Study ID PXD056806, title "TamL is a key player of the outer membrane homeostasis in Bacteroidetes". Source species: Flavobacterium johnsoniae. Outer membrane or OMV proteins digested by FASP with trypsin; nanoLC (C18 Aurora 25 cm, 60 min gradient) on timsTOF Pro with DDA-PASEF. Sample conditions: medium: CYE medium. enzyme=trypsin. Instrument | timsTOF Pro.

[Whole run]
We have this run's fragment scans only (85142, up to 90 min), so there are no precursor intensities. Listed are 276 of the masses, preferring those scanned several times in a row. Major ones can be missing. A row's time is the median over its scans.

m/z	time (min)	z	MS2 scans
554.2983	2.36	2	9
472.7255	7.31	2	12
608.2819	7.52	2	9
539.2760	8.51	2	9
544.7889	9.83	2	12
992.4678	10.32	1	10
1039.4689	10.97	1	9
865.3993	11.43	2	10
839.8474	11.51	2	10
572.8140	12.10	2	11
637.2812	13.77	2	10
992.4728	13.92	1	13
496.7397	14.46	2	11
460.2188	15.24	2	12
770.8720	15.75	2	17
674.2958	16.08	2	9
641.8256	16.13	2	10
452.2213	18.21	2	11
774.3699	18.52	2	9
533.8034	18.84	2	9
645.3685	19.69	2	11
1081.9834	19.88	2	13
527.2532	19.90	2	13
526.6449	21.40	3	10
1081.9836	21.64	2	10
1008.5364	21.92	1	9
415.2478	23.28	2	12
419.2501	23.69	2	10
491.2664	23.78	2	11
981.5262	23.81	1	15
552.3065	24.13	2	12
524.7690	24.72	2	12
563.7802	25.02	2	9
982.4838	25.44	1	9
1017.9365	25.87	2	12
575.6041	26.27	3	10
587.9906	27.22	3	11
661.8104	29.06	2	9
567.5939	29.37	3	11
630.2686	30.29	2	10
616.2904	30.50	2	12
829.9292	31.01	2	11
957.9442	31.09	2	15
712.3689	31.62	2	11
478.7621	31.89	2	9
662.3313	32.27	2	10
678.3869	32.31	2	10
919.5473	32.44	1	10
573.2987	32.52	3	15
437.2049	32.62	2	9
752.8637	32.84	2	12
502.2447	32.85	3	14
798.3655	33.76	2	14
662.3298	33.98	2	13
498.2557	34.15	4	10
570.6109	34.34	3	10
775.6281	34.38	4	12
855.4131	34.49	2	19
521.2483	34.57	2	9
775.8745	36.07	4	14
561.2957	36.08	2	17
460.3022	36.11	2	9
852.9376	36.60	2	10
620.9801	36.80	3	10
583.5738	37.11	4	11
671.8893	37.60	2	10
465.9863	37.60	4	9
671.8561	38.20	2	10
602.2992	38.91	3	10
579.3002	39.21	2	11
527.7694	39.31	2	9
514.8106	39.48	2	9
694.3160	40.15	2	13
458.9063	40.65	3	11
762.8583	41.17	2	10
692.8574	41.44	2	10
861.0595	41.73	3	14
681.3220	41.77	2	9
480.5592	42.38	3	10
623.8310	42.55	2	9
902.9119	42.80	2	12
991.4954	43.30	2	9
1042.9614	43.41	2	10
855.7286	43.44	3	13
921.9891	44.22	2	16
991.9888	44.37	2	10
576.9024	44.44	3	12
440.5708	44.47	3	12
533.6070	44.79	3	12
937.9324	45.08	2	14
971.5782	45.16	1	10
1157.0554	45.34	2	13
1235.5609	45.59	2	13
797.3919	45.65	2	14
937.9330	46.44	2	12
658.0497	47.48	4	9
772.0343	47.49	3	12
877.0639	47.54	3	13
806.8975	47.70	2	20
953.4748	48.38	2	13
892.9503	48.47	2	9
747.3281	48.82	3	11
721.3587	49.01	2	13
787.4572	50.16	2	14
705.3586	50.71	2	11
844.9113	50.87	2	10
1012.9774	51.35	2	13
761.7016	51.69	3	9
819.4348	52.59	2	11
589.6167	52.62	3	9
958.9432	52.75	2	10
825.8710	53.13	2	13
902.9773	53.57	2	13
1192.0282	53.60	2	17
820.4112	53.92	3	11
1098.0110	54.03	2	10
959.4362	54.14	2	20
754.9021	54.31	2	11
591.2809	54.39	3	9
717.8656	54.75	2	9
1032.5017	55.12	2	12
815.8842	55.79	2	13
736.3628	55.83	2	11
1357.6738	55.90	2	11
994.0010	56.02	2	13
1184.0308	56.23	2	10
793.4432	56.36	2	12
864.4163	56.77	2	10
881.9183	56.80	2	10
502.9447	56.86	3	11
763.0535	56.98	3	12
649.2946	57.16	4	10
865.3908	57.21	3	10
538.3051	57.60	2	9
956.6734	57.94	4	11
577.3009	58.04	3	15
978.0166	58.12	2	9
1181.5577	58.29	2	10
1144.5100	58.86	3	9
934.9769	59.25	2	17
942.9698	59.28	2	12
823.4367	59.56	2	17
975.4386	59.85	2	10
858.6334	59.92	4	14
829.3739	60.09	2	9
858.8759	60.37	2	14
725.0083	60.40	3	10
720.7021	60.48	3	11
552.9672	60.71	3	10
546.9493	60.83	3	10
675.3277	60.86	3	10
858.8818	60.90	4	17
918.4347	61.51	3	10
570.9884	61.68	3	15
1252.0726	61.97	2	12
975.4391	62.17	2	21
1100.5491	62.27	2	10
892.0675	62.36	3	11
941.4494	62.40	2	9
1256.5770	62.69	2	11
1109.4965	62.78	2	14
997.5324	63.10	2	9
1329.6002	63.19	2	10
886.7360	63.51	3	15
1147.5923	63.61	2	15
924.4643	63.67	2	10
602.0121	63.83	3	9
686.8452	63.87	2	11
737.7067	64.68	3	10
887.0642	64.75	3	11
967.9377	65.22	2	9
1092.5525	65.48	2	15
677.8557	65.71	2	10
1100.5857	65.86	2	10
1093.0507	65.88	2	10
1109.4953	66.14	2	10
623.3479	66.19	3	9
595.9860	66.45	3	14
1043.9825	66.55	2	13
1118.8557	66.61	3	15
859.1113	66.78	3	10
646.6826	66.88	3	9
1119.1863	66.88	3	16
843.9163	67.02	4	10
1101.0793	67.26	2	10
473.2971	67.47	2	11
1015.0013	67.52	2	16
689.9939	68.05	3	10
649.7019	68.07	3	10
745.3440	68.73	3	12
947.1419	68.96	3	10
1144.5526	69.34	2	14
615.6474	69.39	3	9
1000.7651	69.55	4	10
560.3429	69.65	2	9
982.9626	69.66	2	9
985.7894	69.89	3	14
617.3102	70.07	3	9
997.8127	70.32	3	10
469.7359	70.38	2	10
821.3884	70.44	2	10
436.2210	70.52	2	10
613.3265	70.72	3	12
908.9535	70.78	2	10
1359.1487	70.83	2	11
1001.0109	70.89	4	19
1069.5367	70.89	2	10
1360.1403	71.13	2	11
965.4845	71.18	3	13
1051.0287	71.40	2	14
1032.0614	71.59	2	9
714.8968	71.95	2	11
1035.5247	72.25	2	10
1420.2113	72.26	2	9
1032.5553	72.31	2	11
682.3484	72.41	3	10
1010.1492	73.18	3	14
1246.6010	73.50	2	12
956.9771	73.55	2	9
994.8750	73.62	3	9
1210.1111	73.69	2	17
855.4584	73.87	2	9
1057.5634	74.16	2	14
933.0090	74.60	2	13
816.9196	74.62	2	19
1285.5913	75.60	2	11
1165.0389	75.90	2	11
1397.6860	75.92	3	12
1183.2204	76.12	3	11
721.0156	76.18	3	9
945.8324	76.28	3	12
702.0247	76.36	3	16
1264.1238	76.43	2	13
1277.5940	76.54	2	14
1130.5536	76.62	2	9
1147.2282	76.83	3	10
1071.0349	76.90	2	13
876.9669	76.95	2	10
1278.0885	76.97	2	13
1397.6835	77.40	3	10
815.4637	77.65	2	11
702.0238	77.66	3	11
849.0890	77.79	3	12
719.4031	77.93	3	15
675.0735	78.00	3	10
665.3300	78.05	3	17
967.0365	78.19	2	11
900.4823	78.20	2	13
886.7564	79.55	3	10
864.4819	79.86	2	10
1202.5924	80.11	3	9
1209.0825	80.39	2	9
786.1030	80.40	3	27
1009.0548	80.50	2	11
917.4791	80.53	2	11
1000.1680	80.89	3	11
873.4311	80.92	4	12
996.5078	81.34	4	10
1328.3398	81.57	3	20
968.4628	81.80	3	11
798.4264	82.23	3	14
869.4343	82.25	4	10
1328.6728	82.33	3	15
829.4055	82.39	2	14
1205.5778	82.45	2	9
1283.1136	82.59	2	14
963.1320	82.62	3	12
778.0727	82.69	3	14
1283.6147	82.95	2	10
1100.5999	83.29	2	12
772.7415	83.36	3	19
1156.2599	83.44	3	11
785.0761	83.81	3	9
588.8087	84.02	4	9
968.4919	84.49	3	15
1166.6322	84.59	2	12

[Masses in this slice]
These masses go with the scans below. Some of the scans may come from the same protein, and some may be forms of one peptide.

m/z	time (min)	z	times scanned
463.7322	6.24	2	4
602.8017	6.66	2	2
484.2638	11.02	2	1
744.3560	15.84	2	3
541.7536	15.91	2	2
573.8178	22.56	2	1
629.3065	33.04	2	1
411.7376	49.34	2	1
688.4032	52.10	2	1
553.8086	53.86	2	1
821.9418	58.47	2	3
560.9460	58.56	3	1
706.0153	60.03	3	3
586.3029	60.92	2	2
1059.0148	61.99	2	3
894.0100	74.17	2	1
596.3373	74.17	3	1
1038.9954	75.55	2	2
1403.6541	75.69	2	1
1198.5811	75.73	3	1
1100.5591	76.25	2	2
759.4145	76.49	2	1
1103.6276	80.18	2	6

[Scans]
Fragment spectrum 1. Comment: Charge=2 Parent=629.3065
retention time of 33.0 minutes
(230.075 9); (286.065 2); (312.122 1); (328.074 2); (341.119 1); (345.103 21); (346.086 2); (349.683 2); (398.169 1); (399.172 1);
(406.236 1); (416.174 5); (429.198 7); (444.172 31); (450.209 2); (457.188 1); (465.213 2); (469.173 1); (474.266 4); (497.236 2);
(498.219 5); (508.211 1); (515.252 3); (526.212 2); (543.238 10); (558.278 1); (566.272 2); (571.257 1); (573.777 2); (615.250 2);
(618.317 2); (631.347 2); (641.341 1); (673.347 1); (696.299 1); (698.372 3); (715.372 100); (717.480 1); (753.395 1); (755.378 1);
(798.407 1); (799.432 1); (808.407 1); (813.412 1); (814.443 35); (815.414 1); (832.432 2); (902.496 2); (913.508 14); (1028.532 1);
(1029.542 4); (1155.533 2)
Rank 1: NDDVVPGSGLER
Match probability: 0.99
From: TonB-linked outer membrane protein, SusC/RagA family (SAMN05444388_10231, A0A1M5IDF3)
Assignments: 474.27 y4 | 618.32 y6 | 715.37 y7 | 814.44 y8 | 913.51 y9 | 1028.53 y10 | 230.08 b2 | 345.10 b3 | 444.17 b4 | 543.24 b5 | 328.07 b3-NH3 | 526.21 b5-NH3 | 416.17 a4 | 429.20 int. DDVV

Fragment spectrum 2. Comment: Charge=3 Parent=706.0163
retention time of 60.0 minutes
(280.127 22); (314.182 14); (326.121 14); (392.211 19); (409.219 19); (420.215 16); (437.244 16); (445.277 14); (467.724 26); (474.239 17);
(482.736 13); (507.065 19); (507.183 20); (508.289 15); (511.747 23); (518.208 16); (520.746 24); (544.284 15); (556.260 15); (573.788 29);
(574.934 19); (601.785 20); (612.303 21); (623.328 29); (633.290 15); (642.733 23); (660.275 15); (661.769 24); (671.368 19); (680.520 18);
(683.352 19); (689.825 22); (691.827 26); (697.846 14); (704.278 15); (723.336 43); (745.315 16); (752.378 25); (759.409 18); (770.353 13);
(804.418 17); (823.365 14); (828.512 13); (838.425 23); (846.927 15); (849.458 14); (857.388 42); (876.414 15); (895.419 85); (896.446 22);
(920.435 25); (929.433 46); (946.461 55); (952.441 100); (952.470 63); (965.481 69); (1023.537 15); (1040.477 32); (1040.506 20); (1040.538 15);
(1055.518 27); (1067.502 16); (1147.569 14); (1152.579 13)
Rank 1: TGFTTTNGIALSGGSENAYVR
Match probability: 0.90
From: TonB-linked outer membrane protein, SusC/RagA family (SAMN05444388_10231, A0A1M5IDF3)
Assignments: 437.24 y3 | 508.29 y4 | 895.42 y8 | 952.44 y9 | 1152.58 y11 | 612.30 y12^2+ | 723.34 b7 | 467.72 y9-H2O^2+ | 846.93 y17-NH3^2+ | 876.41 b9-NH3 | 946.46 b10-H2O | 1147.57 b12-NH3

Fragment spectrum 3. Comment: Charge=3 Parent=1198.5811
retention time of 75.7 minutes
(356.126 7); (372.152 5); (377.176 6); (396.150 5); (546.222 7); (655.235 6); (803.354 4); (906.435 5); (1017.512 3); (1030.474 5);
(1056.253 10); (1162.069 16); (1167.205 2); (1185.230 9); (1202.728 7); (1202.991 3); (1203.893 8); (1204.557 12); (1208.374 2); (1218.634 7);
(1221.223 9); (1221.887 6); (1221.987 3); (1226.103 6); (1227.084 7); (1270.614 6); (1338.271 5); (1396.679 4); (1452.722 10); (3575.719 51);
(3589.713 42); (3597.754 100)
Rank 1: QENSSSGINIIEPGTEYISNFTTHTINAPTETK
Match probability: 0.60
From: TonB-linked outer membrane protein, SusC/RagA family (SAMN05444388_10231, A0A1M5IDF3), if the peptide is right
Assignments: 1226.10 y22^2+ | 1452.72 y26^2+ | 372.15 b3 | 546.22 b5 | 803.35 b8 | 1030.47 b10

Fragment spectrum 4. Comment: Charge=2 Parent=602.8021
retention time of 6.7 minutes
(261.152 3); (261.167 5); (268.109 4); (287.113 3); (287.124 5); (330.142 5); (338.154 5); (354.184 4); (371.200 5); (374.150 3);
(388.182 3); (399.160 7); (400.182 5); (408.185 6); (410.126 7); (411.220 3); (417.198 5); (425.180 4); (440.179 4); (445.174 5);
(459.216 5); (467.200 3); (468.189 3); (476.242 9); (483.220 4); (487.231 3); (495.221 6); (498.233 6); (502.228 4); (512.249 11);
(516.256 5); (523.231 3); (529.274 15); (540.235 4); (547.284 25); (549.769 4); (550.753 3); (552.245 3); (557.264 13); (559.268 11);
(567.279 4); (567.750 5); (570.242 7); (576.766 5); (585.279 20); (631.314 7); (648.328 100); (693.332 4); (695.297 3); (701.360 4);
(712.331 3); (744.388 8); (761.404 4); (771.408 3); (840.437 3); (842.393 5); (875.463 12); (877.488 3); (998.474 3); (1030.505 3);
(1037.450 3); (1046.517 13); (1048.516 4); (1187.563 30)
Rank 1: ASGNNITANTNK
Match probability: 0.99
From: Peptidase family M1 possible nickel uptake system protein (Fjoh_2281, A5FHK8)
Assignments: 261.15 y2 | 476.24 y4 | 547.28 y5 | 648.33 y6 | 761.40 y7 | 875.46 y8 | 1046.52 y10 | 567.28 y11^2+ | 330.14 b4 | 557.26 b6 | 459.22 y4-NH3 | 529.27 y5-H2O | 631.31 y6-NH3 | 744.39 y7-NH3 | 540.24 b6-NH3 | 712.33 b8-NH3 | 388.18 int. TANT

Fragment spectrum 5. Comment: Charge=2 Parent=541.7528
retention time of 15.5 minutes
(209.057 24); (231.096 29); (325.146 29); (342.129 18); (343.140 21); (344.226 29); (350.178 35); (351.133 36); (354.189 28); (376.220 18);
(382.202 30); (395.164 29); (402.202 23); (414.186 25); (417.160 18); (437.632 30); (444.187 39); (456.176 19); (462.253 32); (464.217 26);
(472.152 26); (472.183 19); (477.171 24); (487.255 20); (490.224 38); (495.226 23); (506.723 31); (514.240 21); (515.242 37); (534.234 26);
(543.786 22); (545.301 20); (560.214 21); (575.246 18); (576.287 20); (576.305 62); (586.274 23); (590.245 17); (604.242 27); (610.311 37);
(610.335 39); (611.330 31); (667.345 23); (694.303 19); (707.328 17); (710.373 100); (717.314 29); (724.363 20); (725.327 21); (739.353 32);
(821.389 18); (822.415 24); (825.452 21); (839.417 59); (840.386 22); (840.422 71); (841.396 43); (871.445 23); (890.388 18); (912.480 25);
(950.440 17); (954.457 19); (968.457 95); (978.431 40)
Rank 1: NEETGEIYK
Match probability: 0.90
From: TonB-linked outer membrane protein, SusC/RagA family (SAMN05444388_10231, A0A1M5IDF3)
Assignments: 710.37 y6 | 839.42 y7 | 968.46 y8 | 821.39 y7-H2O | 950.44 y8-H2O | 456.18 b4-H2O

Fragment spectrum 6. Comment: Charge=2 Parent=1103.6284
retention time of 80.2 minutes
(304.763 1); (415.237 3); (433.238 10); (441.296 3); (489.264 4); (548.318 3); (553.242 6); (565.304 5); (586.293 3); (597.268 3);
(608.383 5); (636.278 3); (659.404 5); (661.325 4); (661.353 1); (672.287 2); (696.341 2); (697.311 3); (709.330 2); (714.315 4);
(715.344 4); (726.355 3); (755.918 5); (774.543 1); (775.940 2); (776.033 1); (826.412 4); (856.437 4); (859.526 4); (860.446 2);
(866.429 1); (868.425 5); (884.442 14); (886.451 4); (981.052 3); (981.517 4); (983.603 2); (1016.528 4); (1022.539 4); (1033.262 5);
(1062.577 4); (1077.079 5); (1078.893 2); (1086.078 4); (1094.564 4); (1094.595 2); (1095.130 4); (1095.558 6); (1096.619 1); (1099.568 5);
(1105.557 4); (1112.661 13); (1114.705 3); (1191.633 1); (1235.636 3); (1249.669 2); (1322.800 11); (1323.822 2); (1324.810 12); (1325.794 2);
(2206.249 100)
Rank 1: GLVSDQNGLPLPGVSIIIQGTK
Match probability: 0.90
From: TonB-linked outer membrane protein, SusC/RagA family (SAMN05444388_10231, A0A1M5IDF3)
Assignments: 433.24 y4 | 659.40 y6 | 859.53 y8 | 1112.66 y11 | 1322.80 y13 | 884.44 b9 | 1094.60 b11 | 1191.63 b12 | 548.32 y11-NH3^2+ | 697.31 b7-NH3 | 866.43 b9-H2O | 2206.25 precursor

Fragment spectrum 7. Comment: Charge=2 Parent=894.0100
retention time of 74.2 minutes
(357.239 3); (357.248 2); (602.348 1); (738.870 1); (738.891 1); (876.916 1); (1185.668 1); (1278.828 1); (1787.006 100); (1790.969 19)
Rank 1: LRNEGIEIFLSGTPIK
Match probability: 0.60
From: TonB-linked outer membrane protein, SusC/RagA family (SAMN05444388_10231, A0A1M5IDF3), if the peptide is right
Assignments: 357.25 y3 | 602.35 y6 | 1185.67 b10 | 1787.01 precursor

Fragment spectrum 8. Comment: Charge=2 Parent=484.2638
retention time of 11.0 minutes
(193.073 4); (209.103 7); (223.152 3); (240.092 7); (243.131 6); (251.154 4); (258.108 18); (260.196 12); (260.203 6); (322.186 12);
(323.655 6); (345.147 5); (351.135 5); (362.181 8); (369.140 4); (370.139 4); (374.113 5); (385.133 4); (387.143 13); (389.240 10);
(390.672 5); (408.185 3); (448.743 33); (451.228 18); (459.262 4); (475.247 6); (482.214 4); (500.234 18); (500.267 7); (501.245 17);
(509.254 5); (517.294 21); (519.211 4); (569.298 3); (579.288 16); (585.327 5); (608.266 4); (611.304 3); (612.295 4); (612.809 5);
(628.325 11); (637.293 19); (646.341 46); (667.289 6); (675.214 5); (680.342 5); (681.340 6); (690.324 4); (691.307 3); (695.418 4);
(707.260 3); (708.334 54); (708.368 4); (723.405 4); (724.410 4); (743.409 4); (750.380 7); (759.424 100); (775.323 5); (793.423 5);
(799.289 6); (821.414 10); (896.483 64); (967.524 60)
Rank 1: AHIEQEIK
Match probability: 0.99
From: Cytochrome c biogenesis protein, transmembrane region (Fjoh_2139, A5FHZ7)
Assignments: 260.20 y2 | 389.24 y3 | 517.29 y4 | 646.34 y5 | 759.42 y6 | 896.48 y7 | 448.74 y7^2+ | 209.10 b2 | 322.19 b3 | 451.23 b4 | 579.29 b5 | 708.33 b6 | 821.41 b7 | 500.27 y4-NH3 | 628.33 y5-H2O | 690.32 b6-H2O | 691.31 b6-NH3 | 793.42 a7 | 967.52 precursor | 243.13 int. IE | 258.11 int. EQ | 500.23 int. IEQE

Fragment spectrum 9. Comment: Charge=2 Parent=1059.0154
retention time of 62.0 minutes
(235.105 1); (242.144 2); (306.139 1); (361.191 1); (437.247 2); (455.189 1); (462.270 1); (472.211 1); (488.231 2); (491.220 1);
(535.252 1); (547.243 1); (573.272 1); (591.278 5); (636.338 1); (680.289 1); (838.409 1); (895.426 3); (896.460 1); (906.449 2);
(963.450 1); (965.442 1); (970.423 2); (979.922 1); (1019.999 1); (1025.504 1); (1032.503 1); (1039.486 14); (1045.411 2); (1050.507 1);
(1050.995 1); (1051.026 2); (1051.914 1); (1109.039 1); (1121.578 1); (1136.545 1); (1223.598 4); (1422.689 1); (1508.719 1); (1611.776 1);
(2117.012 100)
Rank 1: TGFTTTN(deam)GIALSGGSENAYVR
Match probability: 0.85
From: TonB-linked outer membrane protein, SusC/RagA family (SAMN05444388_10231, A0A1M5IDF3)
Assignments: 437.25 y3 | 838.41 y7 | 895.43 y8 | 1039.49 y10 | 1223.60 y12 | 1508.72 y15 | 906.45 y18^2+ | 306.14 b3 | 965.44 b10 | 591.28 b6-H2O | 1050.51 precursor-NH3^2+ | 2117.01 precursor

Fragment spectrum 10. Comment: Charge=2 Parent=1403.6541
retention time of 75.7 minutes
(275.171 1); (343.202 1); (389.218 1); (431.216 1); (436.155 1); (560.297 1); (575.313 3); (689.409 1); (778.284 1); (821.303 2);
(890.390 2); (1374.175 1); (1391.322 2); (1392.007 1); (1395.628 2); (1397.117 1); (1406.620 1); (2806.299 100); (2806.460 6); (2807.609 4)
Rank 1: EDTSDQTLDLASSATSGYEFLSVNAGK
Match probability: 0.60
From: TonB-linked outer membrane protein, SusC/RagA family (SAMN05444388_10231, A0A1M5IDF3), if the peptide is right
Assignments: 275.17 y3 | 389.22 y4 | 575.31 y6 | 890.39 b8 | 2806.30 precursor

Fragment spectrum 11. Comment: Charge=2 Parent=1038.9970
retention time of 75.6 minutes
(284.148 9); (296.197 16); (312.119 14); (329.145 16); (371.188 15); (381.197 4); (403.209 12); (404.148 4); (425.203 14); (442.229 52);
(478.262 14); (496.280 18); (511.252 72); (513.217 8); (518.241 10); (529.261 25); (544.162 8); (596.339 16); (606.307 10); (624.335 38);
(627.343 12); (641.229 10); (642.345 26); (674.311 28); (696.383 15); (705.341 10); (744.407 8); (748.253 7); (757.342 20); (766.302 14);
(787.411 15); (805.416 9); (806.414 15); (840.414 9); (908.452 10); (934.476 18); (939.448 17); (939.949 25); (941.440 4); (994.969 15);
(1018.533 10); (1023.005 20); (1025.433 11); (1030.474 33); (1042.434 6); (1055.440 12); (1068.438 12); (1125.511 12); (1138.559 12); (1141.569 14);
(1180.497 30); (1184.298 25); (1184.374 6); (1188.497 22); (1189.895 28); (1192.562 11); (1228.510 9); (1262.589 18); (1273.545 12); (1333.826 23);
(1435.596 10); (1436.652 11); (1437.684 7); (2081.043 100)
Rank 1: AQEISIYFGEFSDNDITK
Match probability: 0.90
From: Peptidase family M1 possible nickel uptake system protein (Fjoh_2281, A5FHK8)
Assignments: 705.34 y6 | 939.45 y8 | 1125.51 y10 | 329.15 b3 | 442.23 b4 | 529.26 b5 | 642.35 b6 | 805.42 b7 | 1138.56 b10 | 994.97 y17-NH3^2+ | 312.12 b3-NH3 | 425.20 b4-NH3 | 511.25 b5-H2O | 624.34 b6-H2O | 787.41 b7-H2O | 934.48 b8-H2O | 1030.47 precursor-NH3^2+

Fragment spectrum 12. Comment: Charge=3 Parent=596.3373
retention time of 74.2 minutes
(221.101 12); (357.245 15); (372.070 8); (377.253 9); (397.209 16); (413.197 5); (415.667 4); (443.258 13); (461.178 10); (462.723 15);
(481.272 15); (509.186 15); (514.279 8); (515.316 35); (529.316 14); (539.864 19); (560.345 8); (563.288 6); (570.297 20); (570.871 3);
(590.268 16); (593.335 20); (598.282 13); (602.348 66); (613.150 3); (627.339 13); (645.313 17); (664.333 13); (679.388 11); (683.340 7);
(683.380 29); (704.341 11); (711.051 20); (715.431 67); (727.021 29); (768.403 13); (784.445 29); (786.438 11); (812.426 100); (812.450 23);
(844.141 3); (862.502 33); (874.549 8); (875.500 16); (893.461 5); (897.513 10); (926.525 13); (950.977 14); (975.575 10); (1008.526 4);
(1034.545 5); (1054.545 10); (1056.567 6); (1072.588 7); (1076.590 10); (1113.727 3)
Rank 1: LRNEGIEIFLSGTPIK
Match probability: 0.99
From: TonB-linked outer membrane protein, SusC/RagA family (SAMN05444388_10231, A0A1M5IDF3)
Assignments: 357.25 y3 | 515.32 y5 | 602.35 y6 | 715.43 y7 | 862.50 y8 | 975.58 y9 | 570.30 b5 | 683.38 b6 | 812.43 b7 | 1072.59 b9 | 593.34 b10^2+ | 812.45 b15-NH3^2+

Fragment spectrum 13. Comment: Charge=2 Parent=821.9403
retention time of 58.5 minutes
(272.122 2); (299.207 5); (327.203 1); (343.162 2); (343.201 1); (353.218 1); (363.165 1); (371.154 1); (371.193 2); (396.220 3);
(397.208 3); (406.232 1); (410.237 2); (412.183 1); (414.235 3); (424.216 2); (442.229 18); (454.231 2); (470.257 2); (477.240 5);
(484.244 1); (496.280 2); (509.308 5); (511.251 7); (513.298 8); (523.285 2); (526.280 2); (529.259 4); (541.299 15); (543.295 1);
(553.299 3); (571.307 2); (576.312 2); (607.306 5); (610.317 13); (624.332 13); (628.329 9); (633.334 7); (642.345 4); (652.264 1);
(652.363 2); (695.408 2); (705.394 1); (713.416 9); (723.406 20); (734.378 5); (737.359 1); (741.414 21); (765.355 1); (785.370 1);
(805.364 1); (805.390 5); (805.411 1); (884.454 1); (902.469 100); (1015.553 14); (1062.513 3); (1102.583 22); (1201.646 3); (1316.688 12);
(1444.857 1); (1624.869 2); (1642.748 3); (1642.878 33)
Rank 1: VAGVDVSIPATGVGGSTR
Match probability: 0.99
From: TonB-linked outer membrane protein, SusC/RagA family (SAMN05444388_10231, A0A1M5IDF3)
Assignments: 477.24 y5 | 576.31 y6 | 633.33 y7 | 734.38 y8 | 805.41 y9 | 902.47 y10 | 1015.55 y11 | 1102.58 y12 | 1201.65 y13 | 1316.69 y14 | 327.20 b4 | 442.23 b5 | 541.30 b6 | 628.33 b7 | 741.41 b8 | 884.45 y10-H2O | 424.22 b5-H2O | 523.29 b6-H2O | 610.32 b7-H2O | 723.41 b8-H2O | 299.21 a4 | 414.24 a5 | 713.42 a8 | 1642.88 precursor | 272.12 int. GVD | 343.16 int. AGVD | 371.19 int. GVDV

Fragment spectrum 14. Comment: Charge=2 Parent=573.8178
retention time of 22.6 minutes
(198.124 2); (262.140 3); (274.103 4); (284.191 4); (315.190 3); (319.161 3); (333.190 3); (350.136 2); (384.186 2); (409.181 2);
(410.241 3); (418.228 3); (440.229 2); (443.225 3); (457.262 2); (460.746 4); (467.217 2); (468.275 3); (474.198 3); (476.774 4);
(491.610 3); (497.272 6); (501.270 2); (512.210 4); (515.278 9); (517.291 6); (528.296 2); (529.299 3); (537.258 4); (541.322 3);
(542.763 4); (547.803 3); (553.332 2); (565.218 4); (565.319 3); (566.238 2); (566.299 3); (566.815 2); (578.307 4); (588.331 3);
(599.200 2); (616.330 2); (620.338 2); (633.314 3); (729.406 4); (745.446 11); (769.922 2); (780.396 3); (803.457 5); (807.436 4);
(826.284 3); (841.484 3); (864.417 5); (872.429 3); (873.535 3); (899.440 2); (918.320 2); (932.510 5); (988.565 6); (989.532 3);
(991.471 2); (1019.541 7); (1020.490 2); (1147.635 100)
Rank 1: SADKIITVGDK
Match probability: 0.90
From: Cytochrome c biogenesis protein, transmembrane region (Fjoh_2139, A5FHZ7)
Assignments: 262.14 y2 | 319.16 y3 | 418.23 y4 | 745.45 y7 | 873.54 y8 | 988.57 y9 | 274.10 b3 | 515.28 b5 | 729.41 b7 | 501.27 y5-H2O | 384.19 b4-H2O | 497.27 b5-H2O | 565.32 precursor-NH3^2+

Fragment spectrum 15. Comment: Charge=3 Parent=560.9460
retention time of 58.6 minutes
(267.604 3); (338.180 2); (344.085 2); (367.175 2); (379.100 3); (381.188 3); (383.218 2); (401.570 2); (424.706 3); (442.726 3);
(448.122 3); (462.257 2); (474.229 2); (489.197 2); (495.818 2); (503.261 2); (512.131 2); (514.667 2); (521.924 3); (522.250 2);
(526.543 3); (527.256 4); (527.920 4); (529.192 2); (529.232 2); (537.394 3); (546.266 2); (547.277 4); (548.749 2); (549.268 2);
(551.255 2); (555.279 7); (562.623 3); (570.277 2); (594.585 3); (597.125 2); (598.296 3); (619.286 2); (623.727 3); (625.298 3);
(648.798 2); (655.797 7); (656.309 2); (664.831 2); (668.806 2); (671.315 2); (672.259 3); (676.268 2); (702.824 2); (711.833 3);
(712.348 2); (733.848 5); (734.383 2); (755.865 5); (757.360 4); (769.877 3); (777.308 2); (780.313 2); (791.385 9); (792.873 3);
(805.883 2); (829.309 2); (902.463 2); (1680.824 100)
Rank 1: VAGVDVSIPATGVGGSTR plus a calcium ion in place of two protons (+37.947 Da), site not determined
Match probability: 0.35
From: TonB-linked outer membrane protein, SusC/RagA family (SAMN05444388_10231, A0A1M5IDF3), if the peptide is right
Assignments: 734.38 y8 | 902.46 y10 | 755.87 y16^2+ | 791.39 y17^2+ | 527.92 y17^3+ | 442.73 y10-H2O^2+ | 668.81 y14-H2O^2+ | 555.28 precursor-NH3^3+ | 1680.82 precursor

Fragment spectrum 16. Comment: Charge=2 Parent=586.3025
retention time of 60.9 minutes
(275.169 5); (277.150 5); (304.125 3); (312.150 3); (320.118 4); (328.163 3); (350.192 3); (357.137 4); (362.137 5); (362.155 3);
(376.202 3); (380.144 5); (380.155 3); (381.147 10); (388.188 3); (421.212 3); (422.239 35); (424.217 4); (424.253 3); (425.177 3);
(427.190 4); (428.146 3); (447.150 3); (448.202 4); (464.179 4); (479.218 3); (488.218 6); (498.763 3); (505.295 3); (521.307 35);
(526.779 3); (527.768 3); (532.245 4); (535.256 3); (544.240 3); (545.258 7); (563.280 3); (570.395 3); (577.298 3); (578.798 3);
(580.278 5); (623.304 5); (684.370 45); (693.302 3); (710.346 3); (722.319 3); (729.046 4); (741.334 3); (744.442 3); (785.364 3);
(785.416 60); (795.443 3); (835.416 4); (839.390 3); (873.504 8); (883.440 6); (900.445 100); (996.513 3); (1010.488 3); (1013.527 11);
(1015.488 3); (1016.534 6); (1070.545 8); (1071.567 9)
Rank 1: TGLDTYVFGAK
Match probability: 0.99
From: TonB-linked outer membrane protein, SusC/RagA family (SAMN05444388_10231, A0A1M5IDF3)
Assignments: 275.17 y3 | 422.24 y4 | 521.31 y5 | 684.37 y6 | 785.42 y7 | 900.45 y8 | 1013.53 y9 | 1070.55 y10 | 577.30 precursor-H2O^2+ | 380.14 int. DTY

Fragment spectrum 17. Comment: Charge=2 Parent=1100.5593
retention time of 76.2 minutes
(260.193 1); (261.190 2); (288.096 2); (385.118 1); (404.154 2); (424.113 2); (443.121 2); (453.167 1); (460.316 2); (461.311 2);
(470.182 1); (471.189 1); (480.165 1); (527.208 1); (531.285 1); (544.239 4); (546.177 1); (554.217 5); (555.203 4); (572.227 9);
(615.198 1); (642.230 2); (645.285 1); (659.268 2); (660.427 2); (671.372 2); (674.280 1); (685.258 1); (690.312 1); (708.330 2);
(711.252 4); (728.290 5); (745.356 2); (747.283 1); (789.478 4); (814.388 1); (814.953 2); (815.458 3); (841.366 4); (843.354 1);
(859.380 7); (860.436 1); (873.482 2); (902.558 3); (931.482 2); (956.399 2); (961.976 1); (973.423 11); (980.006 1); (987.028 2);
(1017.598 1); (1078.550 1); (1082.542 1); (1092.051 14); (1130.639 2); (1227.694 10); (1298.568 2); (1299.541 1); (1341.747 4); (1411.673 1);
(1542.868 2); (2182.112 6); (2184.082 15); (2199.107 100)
Rank 1: DNGDGISSINPNNIESLTVLK
Match probability: 0.99
From: TonB-linked outer membrane protein, SusC/RagA family (SAMN05444388_10231, A0A1M5IDF3)
Assignments: 260.19 y2 | 460.32 y4 | 660.43 y6 | 789.48 y7 | 902.56 y8 | 1130.64 y10 | 1227.69 y11 | 1341.75 y12 | 671.37 y12^2+ | 814.95 y15^2+ | 572.23 b6 | 659.27 b7 | 859.38 b9 | 973.42 b10 | 1298.57 b13 | 554.22 b6-H2O | 555.20 b6-NH3 | 642.23 b7-NH3 | 728.29 b8-H2O | 841.37 b9-H2O | 956.40 b10-NH3 | 544.24 a6 | 1092.05 precursor-NH3^2+ | 815.46 y15^2+ 13C

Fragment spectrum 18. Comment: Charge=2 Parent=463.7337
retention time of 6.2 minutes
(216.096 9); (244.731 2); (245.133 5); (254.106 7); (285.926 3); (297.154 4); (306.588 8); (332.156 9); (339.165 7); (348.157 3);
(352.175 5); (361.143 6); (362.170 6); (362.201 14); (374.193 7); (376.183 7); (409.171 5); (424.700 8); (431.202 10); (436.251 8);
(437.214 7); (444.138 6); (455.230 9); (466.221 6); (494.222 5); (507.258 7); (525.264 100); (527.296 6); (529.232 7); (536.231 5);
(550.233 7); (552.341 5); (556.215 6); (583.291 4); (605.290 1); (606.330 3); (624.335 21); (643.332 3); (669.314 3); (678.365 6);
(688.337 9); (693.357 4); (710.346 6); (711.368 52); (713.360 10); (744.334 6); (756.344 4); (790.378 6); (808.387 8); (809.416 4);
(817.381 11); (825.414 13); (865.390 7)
Rank 1: TNSVYGSAK
Match probability: 0.99
From: TonB-linked outer membrane protein, SusC/RagA family (SAMN05444388_10231, A0A1M5IDF3)
Assignments: 362.20 y4 | 525.26 y5 | 624.34 y6 | 711.37 y7 | 825.41 y8 | 216.10 b2 | 507.26 y5-H2O | 606.33 y6-H2O | 693.36 y7-H2O | 808.39 y8-NH3

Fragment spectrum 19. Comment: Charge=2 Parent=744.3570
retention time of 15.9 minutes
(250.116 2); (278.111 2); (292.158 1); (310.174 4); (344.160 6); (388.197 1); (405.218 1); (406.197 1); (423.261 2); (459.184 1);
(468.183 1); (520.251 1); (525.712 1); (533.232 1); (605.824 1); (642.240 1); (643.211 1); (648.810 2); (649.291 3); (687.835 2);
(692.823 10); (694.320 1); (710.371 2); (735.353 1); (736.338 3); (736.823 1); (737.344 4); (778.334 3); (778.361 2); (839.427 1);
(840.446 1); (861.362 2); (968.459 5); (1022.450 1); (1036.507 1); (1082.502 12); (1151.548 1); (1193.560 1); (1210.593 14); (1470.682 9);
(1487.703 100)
Against scan 5, this peptide measures about 405.21 Da heavier. Shared peaks include scan 5's y6, y7 and y8.
Rank 1: NYKNEETGEIYK
Match probability: 0.99
From: TonB-linked outer membrane protein, SusC/RagA family (SAMN05444388_10231, A0A1M5IDF3)
Assignments: 310.17 y2 | 423.26 y3 | 710.37 y6 | 839.43 y7 | 968.46 y8 | 1082.50 y9 | 1210.59 y10 | 278.11 b2 | 520.25 b4 | 649.29 b5 | 778.33 b6 | 533.23 b9^2+ | 1193.56 y10-NH3 | 388.20 b3-H2O | 861.36 b7-H2O | 250.12 a2 | 735.35 precursor-H2O^2+ | 1487.70 precursor | 406.20 int. EIY

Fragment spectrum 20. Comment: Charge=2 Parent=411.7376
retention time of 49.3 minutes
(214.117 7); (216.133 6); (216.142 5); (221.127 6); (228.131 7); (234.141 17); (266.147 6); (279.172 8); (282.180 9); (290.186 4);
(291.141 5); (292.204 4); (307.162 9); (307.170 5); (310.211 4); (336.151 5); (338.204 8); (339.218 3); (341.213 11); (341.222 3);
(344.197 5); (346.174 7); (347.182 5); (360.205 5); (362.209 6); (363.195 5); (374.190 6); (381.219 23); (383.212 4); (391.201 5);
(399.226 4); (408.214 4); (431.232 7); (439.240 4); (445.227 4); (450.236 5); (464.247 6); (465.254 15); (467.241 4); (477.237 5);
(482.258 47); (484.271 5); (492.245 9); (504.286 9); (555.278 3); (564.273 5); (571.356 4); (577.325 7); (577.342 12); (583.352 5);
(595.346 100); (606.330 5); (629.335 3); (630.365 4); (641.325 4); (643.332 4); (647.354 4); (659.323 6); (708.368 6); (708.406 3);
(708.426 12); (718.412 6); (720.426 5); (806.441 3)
Rank 1: NLLTFSK
Match probability: 0.98
From: TonB-linked outer membrane protein, SusC/RagA family (SAMN05444388_10231, A0A1M5IDF3)
Assignments: 234.14 y2 | 381.22 y3 | 482.26 y4 | 595.35 y5 | 708.43 y6 | 228.13 b2 | 341.22 b3 | 216.13 y2-H2O | 464.25 y4-H2O | 577.34 y5-H2O | 344.20 int. LTF-H2O | 362.21 int. LTF

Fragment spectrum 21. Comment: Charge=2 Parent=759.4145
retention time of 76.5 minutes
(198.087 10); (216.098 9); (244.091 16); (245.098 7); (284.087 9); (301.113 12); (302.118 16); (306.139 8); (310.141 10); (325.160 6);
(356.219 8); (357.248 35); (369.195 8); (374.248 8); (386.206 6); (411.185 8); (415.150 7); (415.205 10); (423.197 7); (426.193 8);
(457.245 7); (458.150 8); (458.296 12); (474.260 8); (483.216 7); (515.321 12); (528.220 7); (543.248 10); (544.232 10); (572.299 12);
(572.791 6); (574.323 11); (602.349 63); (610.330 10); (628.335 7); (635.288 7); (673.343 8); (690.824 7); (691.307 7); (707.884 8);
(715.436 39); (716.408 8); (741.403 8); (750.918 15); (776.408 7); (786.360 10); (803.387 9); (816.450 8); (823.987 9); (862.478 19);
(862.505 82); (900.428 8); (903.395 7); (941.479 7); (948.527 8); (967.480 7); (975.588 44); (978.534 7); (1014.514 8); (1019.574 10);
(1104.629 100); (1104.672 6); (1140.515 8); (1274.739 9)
Relative to scan 12, this peptide measures about 269.18 Da lighter. Recurring here: that scan's y3, y5, y6, y7, y8 and y9. Moved by the same mass: scan 12's b5 to 301.11 (b3 here), b7 to 543.25 (b5 here).
Rank 1: NEGIEIFLSGTPIK
Match probability: 0.99
From: TonB-linked outer membrane protein, SusC/RagA family (SAMN05444388_10231, A0A1M5IDF3)
Assignments: 357.25 y3 | 458.30 y4 | 515.32 y5 | 602.35 y6 | 715.44 y7 | 862.51 y8 | 975.59 y9 | 1104.63 y10 | 1274.74 y12 | 244.09 b2 | 301.11 b3 | 543.25 b5 | 803.39 b7 | 284.09 b3-NH3 | 786.36 b7-NH3 | 216.10 a2 | 356.22 int. IEI

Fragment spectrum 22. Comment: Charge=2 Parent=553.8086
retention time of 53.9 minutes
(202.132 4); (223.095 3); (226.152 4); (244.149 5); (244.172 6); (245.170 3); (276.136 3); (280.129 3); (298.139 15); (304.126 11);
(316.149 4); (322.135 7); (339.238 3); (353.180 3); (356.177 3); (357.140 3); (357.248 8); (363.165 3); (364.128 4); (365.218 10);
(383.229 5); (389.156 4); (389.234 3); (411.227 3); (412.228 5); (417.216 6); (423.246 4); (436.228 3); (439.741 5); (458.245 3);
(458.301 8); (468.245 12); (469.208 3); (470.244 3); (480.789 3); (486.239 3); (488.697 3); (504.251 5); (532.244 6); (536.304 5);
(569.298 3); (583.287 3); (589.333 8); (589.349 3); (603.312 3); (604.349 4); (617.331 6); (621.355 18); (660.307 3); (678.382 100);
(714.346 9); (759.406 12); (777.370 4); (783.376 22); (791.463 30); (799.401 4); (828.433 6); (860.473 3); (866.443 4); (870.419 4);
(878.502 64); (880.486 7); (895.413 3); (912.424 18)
Rank 1: EVSLGYTIPK
Match probability: 0.99
From: TonB-linked outer membrane protein, SusC/RagA family (SAMN05444388_10231, A0A1M5IDF3)
Assignments: 357.25 y3 | 458.30 y4 | 621.36 y5 | 678.38 y6 | 791.46 y7 | 878.50 y8 | 316.15 b3 | 226.15 y2-H2O | 339.24 y3-H2O | 860.47 y8-H2O | 298.14 b3-H2O | 411.23 b4-H2O | 468.25 b5-H2O

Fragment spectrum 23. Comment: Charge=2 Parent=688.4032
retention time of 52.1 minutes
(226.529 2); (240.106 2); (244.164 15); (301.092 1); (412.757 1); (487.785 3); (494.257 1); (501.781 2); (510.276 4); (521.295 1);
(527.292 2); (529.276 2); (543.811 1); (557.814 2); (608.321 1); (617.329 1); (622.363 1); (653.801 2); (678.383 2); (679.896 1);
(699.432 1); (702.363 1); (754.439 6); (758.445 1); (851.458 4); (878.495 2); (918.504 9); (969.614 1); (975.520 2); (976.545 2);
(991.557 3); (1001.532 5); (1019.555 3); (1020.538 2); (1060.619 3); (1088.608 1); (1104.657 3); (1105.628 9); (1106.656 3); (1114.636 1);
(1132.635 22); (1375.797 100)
Rank 1: LREVSLGYTIPK
Match probability: 0.90
From: TonB-linked outer membrane protein, SusC/RagA family (SAMN05444388_10231, A0A1M5IDF3)
Assignments: 244.16 y2 | 678.38 y6 | 878.50 y8 | 918.50 b8 | 1019.56 b9 | 510.28 b9^2+ | 1132.64 b10 | 1088.61 y10-H2O | 1001.53 b9-H2O | 1114.64 b10-H2O | 557.81 b10-H2O^2+ | 991.56 a9 | 679.90 precursor-NH3^2+ | 1375.80 precursor

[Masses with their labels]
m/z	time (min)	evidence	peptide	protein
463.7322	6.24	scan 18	TNSVYGSAK	TonB-linked outer membrane protein, SusC/RagA family (A0A1M5IDF3)
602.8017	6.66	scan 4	ASGNNITANTNK	Peptidase family M1 possible nickel uptake system protein (A5FHK8)
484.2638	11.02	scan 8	AHIEQEIK	Cytochrome c biogenesis protein, transmembrane region (A5FHZ7)
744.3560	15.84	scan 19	NYKNEETGEIYK	TonB-linked outer membrane protein, SusC/RagA family (A0A1M5IDF3)
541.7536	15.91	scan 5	NEETGEIYK	TonB-linked outer membrane protein, SusC/RagA family (A0A1M5IDF3)
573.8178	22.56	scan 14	SADKIITVGDK	Cytochrome c biogenesis protein, transmembrane region (A5FHZ7)
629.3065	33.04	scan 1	NDDVVPGSGLER	TonB-linked outer membrane protein, SusC/RagA family (A0A1M5IDF3)
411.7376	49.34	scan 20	NLLTFSK	TonB-linked outer membrane protein, SusC/RagA family (A0A1M5IDF3)
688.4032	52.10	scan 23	LREVSLGYTIPK	TonB-linked outer membrane protein, SusC/RagA family (A0A1M5IDF3)
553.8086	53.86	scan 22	EVSLGYTIPK	TonB-linked outer membrane protein, SusC/RagA family (A0A1M5IDF3)
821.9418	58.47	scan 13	VAGVDVSIPATGVGGSTR	TonB-linked outer membrane protein, SusC/RagA family (A0A1M5IDF3)
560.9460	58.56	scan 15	VAGVDVSIPATGVGGSTR + a calcium ion in place of two protons (+37.947 Da) (site open) (only a guess)	TonB-linked outer membrane protein, SusC/RagA family (A0A1M5IDF3), if the peptide is right
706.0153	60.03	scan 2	TGFTTTNGIALSGGSENAYVR	TonB-linked outer membrane protein, SusC/RagA family (A0A1M5IDF3)
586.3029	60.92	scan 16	TGLDTYVFGAK	TonB-linked outer membrane protein, SusC/RagA family (A0A1M5IDF3)
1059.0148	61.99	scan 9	TGFTTTN(deam)GIALSGGSENAYVR	TonB-linked outer membrane protein, SusC/RagA family (A0A1M5IDF3)
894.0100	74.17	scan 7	LRNEGIEIFLSGTPIK (uncertain)	TonB-linked outer membrane protein, SusC/RagA family (A0A1M5IDF3), if the peptide is right
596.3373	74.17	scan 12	LRNEGIEIFLSGTPIK	TonB-linked outer membrane protein, SusC/RagA family (A0A1M5IDF3)
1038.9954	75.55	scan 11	AQEISIYFGEFSDNDITK	Peptidase family M1 possible nickel uptake system protein (A5FHK8)
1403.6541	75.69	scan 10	EDTSDQTLDLASSATSGYEFLSVNAGK (uncertain)	TonB-linked outer membrane protein, SusC/RagA family (A0A1M5IDF3), if the peptide is right
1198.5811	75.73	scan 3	QENSSSGINIIEPGTEYISNFTTHTINAPTETK (uncertain)	TonB-linked outer membrane protein, SusC/RagA family (A0A1M5IDF3), if the peptide is right
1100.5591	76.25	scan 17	DNGDGISSINPNNIESLTVLK	TonB-linked outer membrane protein, SusC/RagA family (A0A1M5IDF3)
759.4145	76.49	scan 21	NEGIEIFLSGTPIK	TonB-linked outer membrane protein, SusC/RagA family (A0A1M5IDF3)
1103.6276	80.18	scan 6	GLVSDQNGLPLPGVSIIIQGTK	TonB-linked outer membrane protein, SusC/RagA family (A0A1M5IDF3)

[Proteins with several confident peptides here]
- Scans 1, 2, 5, 6, 9, 12, 13, 16, 17, 18, 19, 20, 21, 22 and 23: 14 peptides of TonB-linked outer membrane protein, SusC/RagA family (SAMN05444388_10231, A0A1M5IDF3). These scans cover residues 22-43, 140-157, 201-221, 335-355, 363-374, 432-443, 489-499, 594-602, 755-770, 984-995 and 1014-1020 of its 1058 residues. Scans 3, 7, 10 and 15 may belong here too.
- Scans 4 and 11: 2 peptides of Peptidase family M1 possible nickel uptake system protein (Fjoh_2281, A5FHK8). These scans cover residues 40-57 and 134-145 of its 241 residues.
- Scans 8 and 14: 2 peptides of Cytochrome c biogenesis protein, transmembrane region (Fjoh_2139, A5FHZ7). These scans cover residues 121-128 and 631-641 of its 695 residues.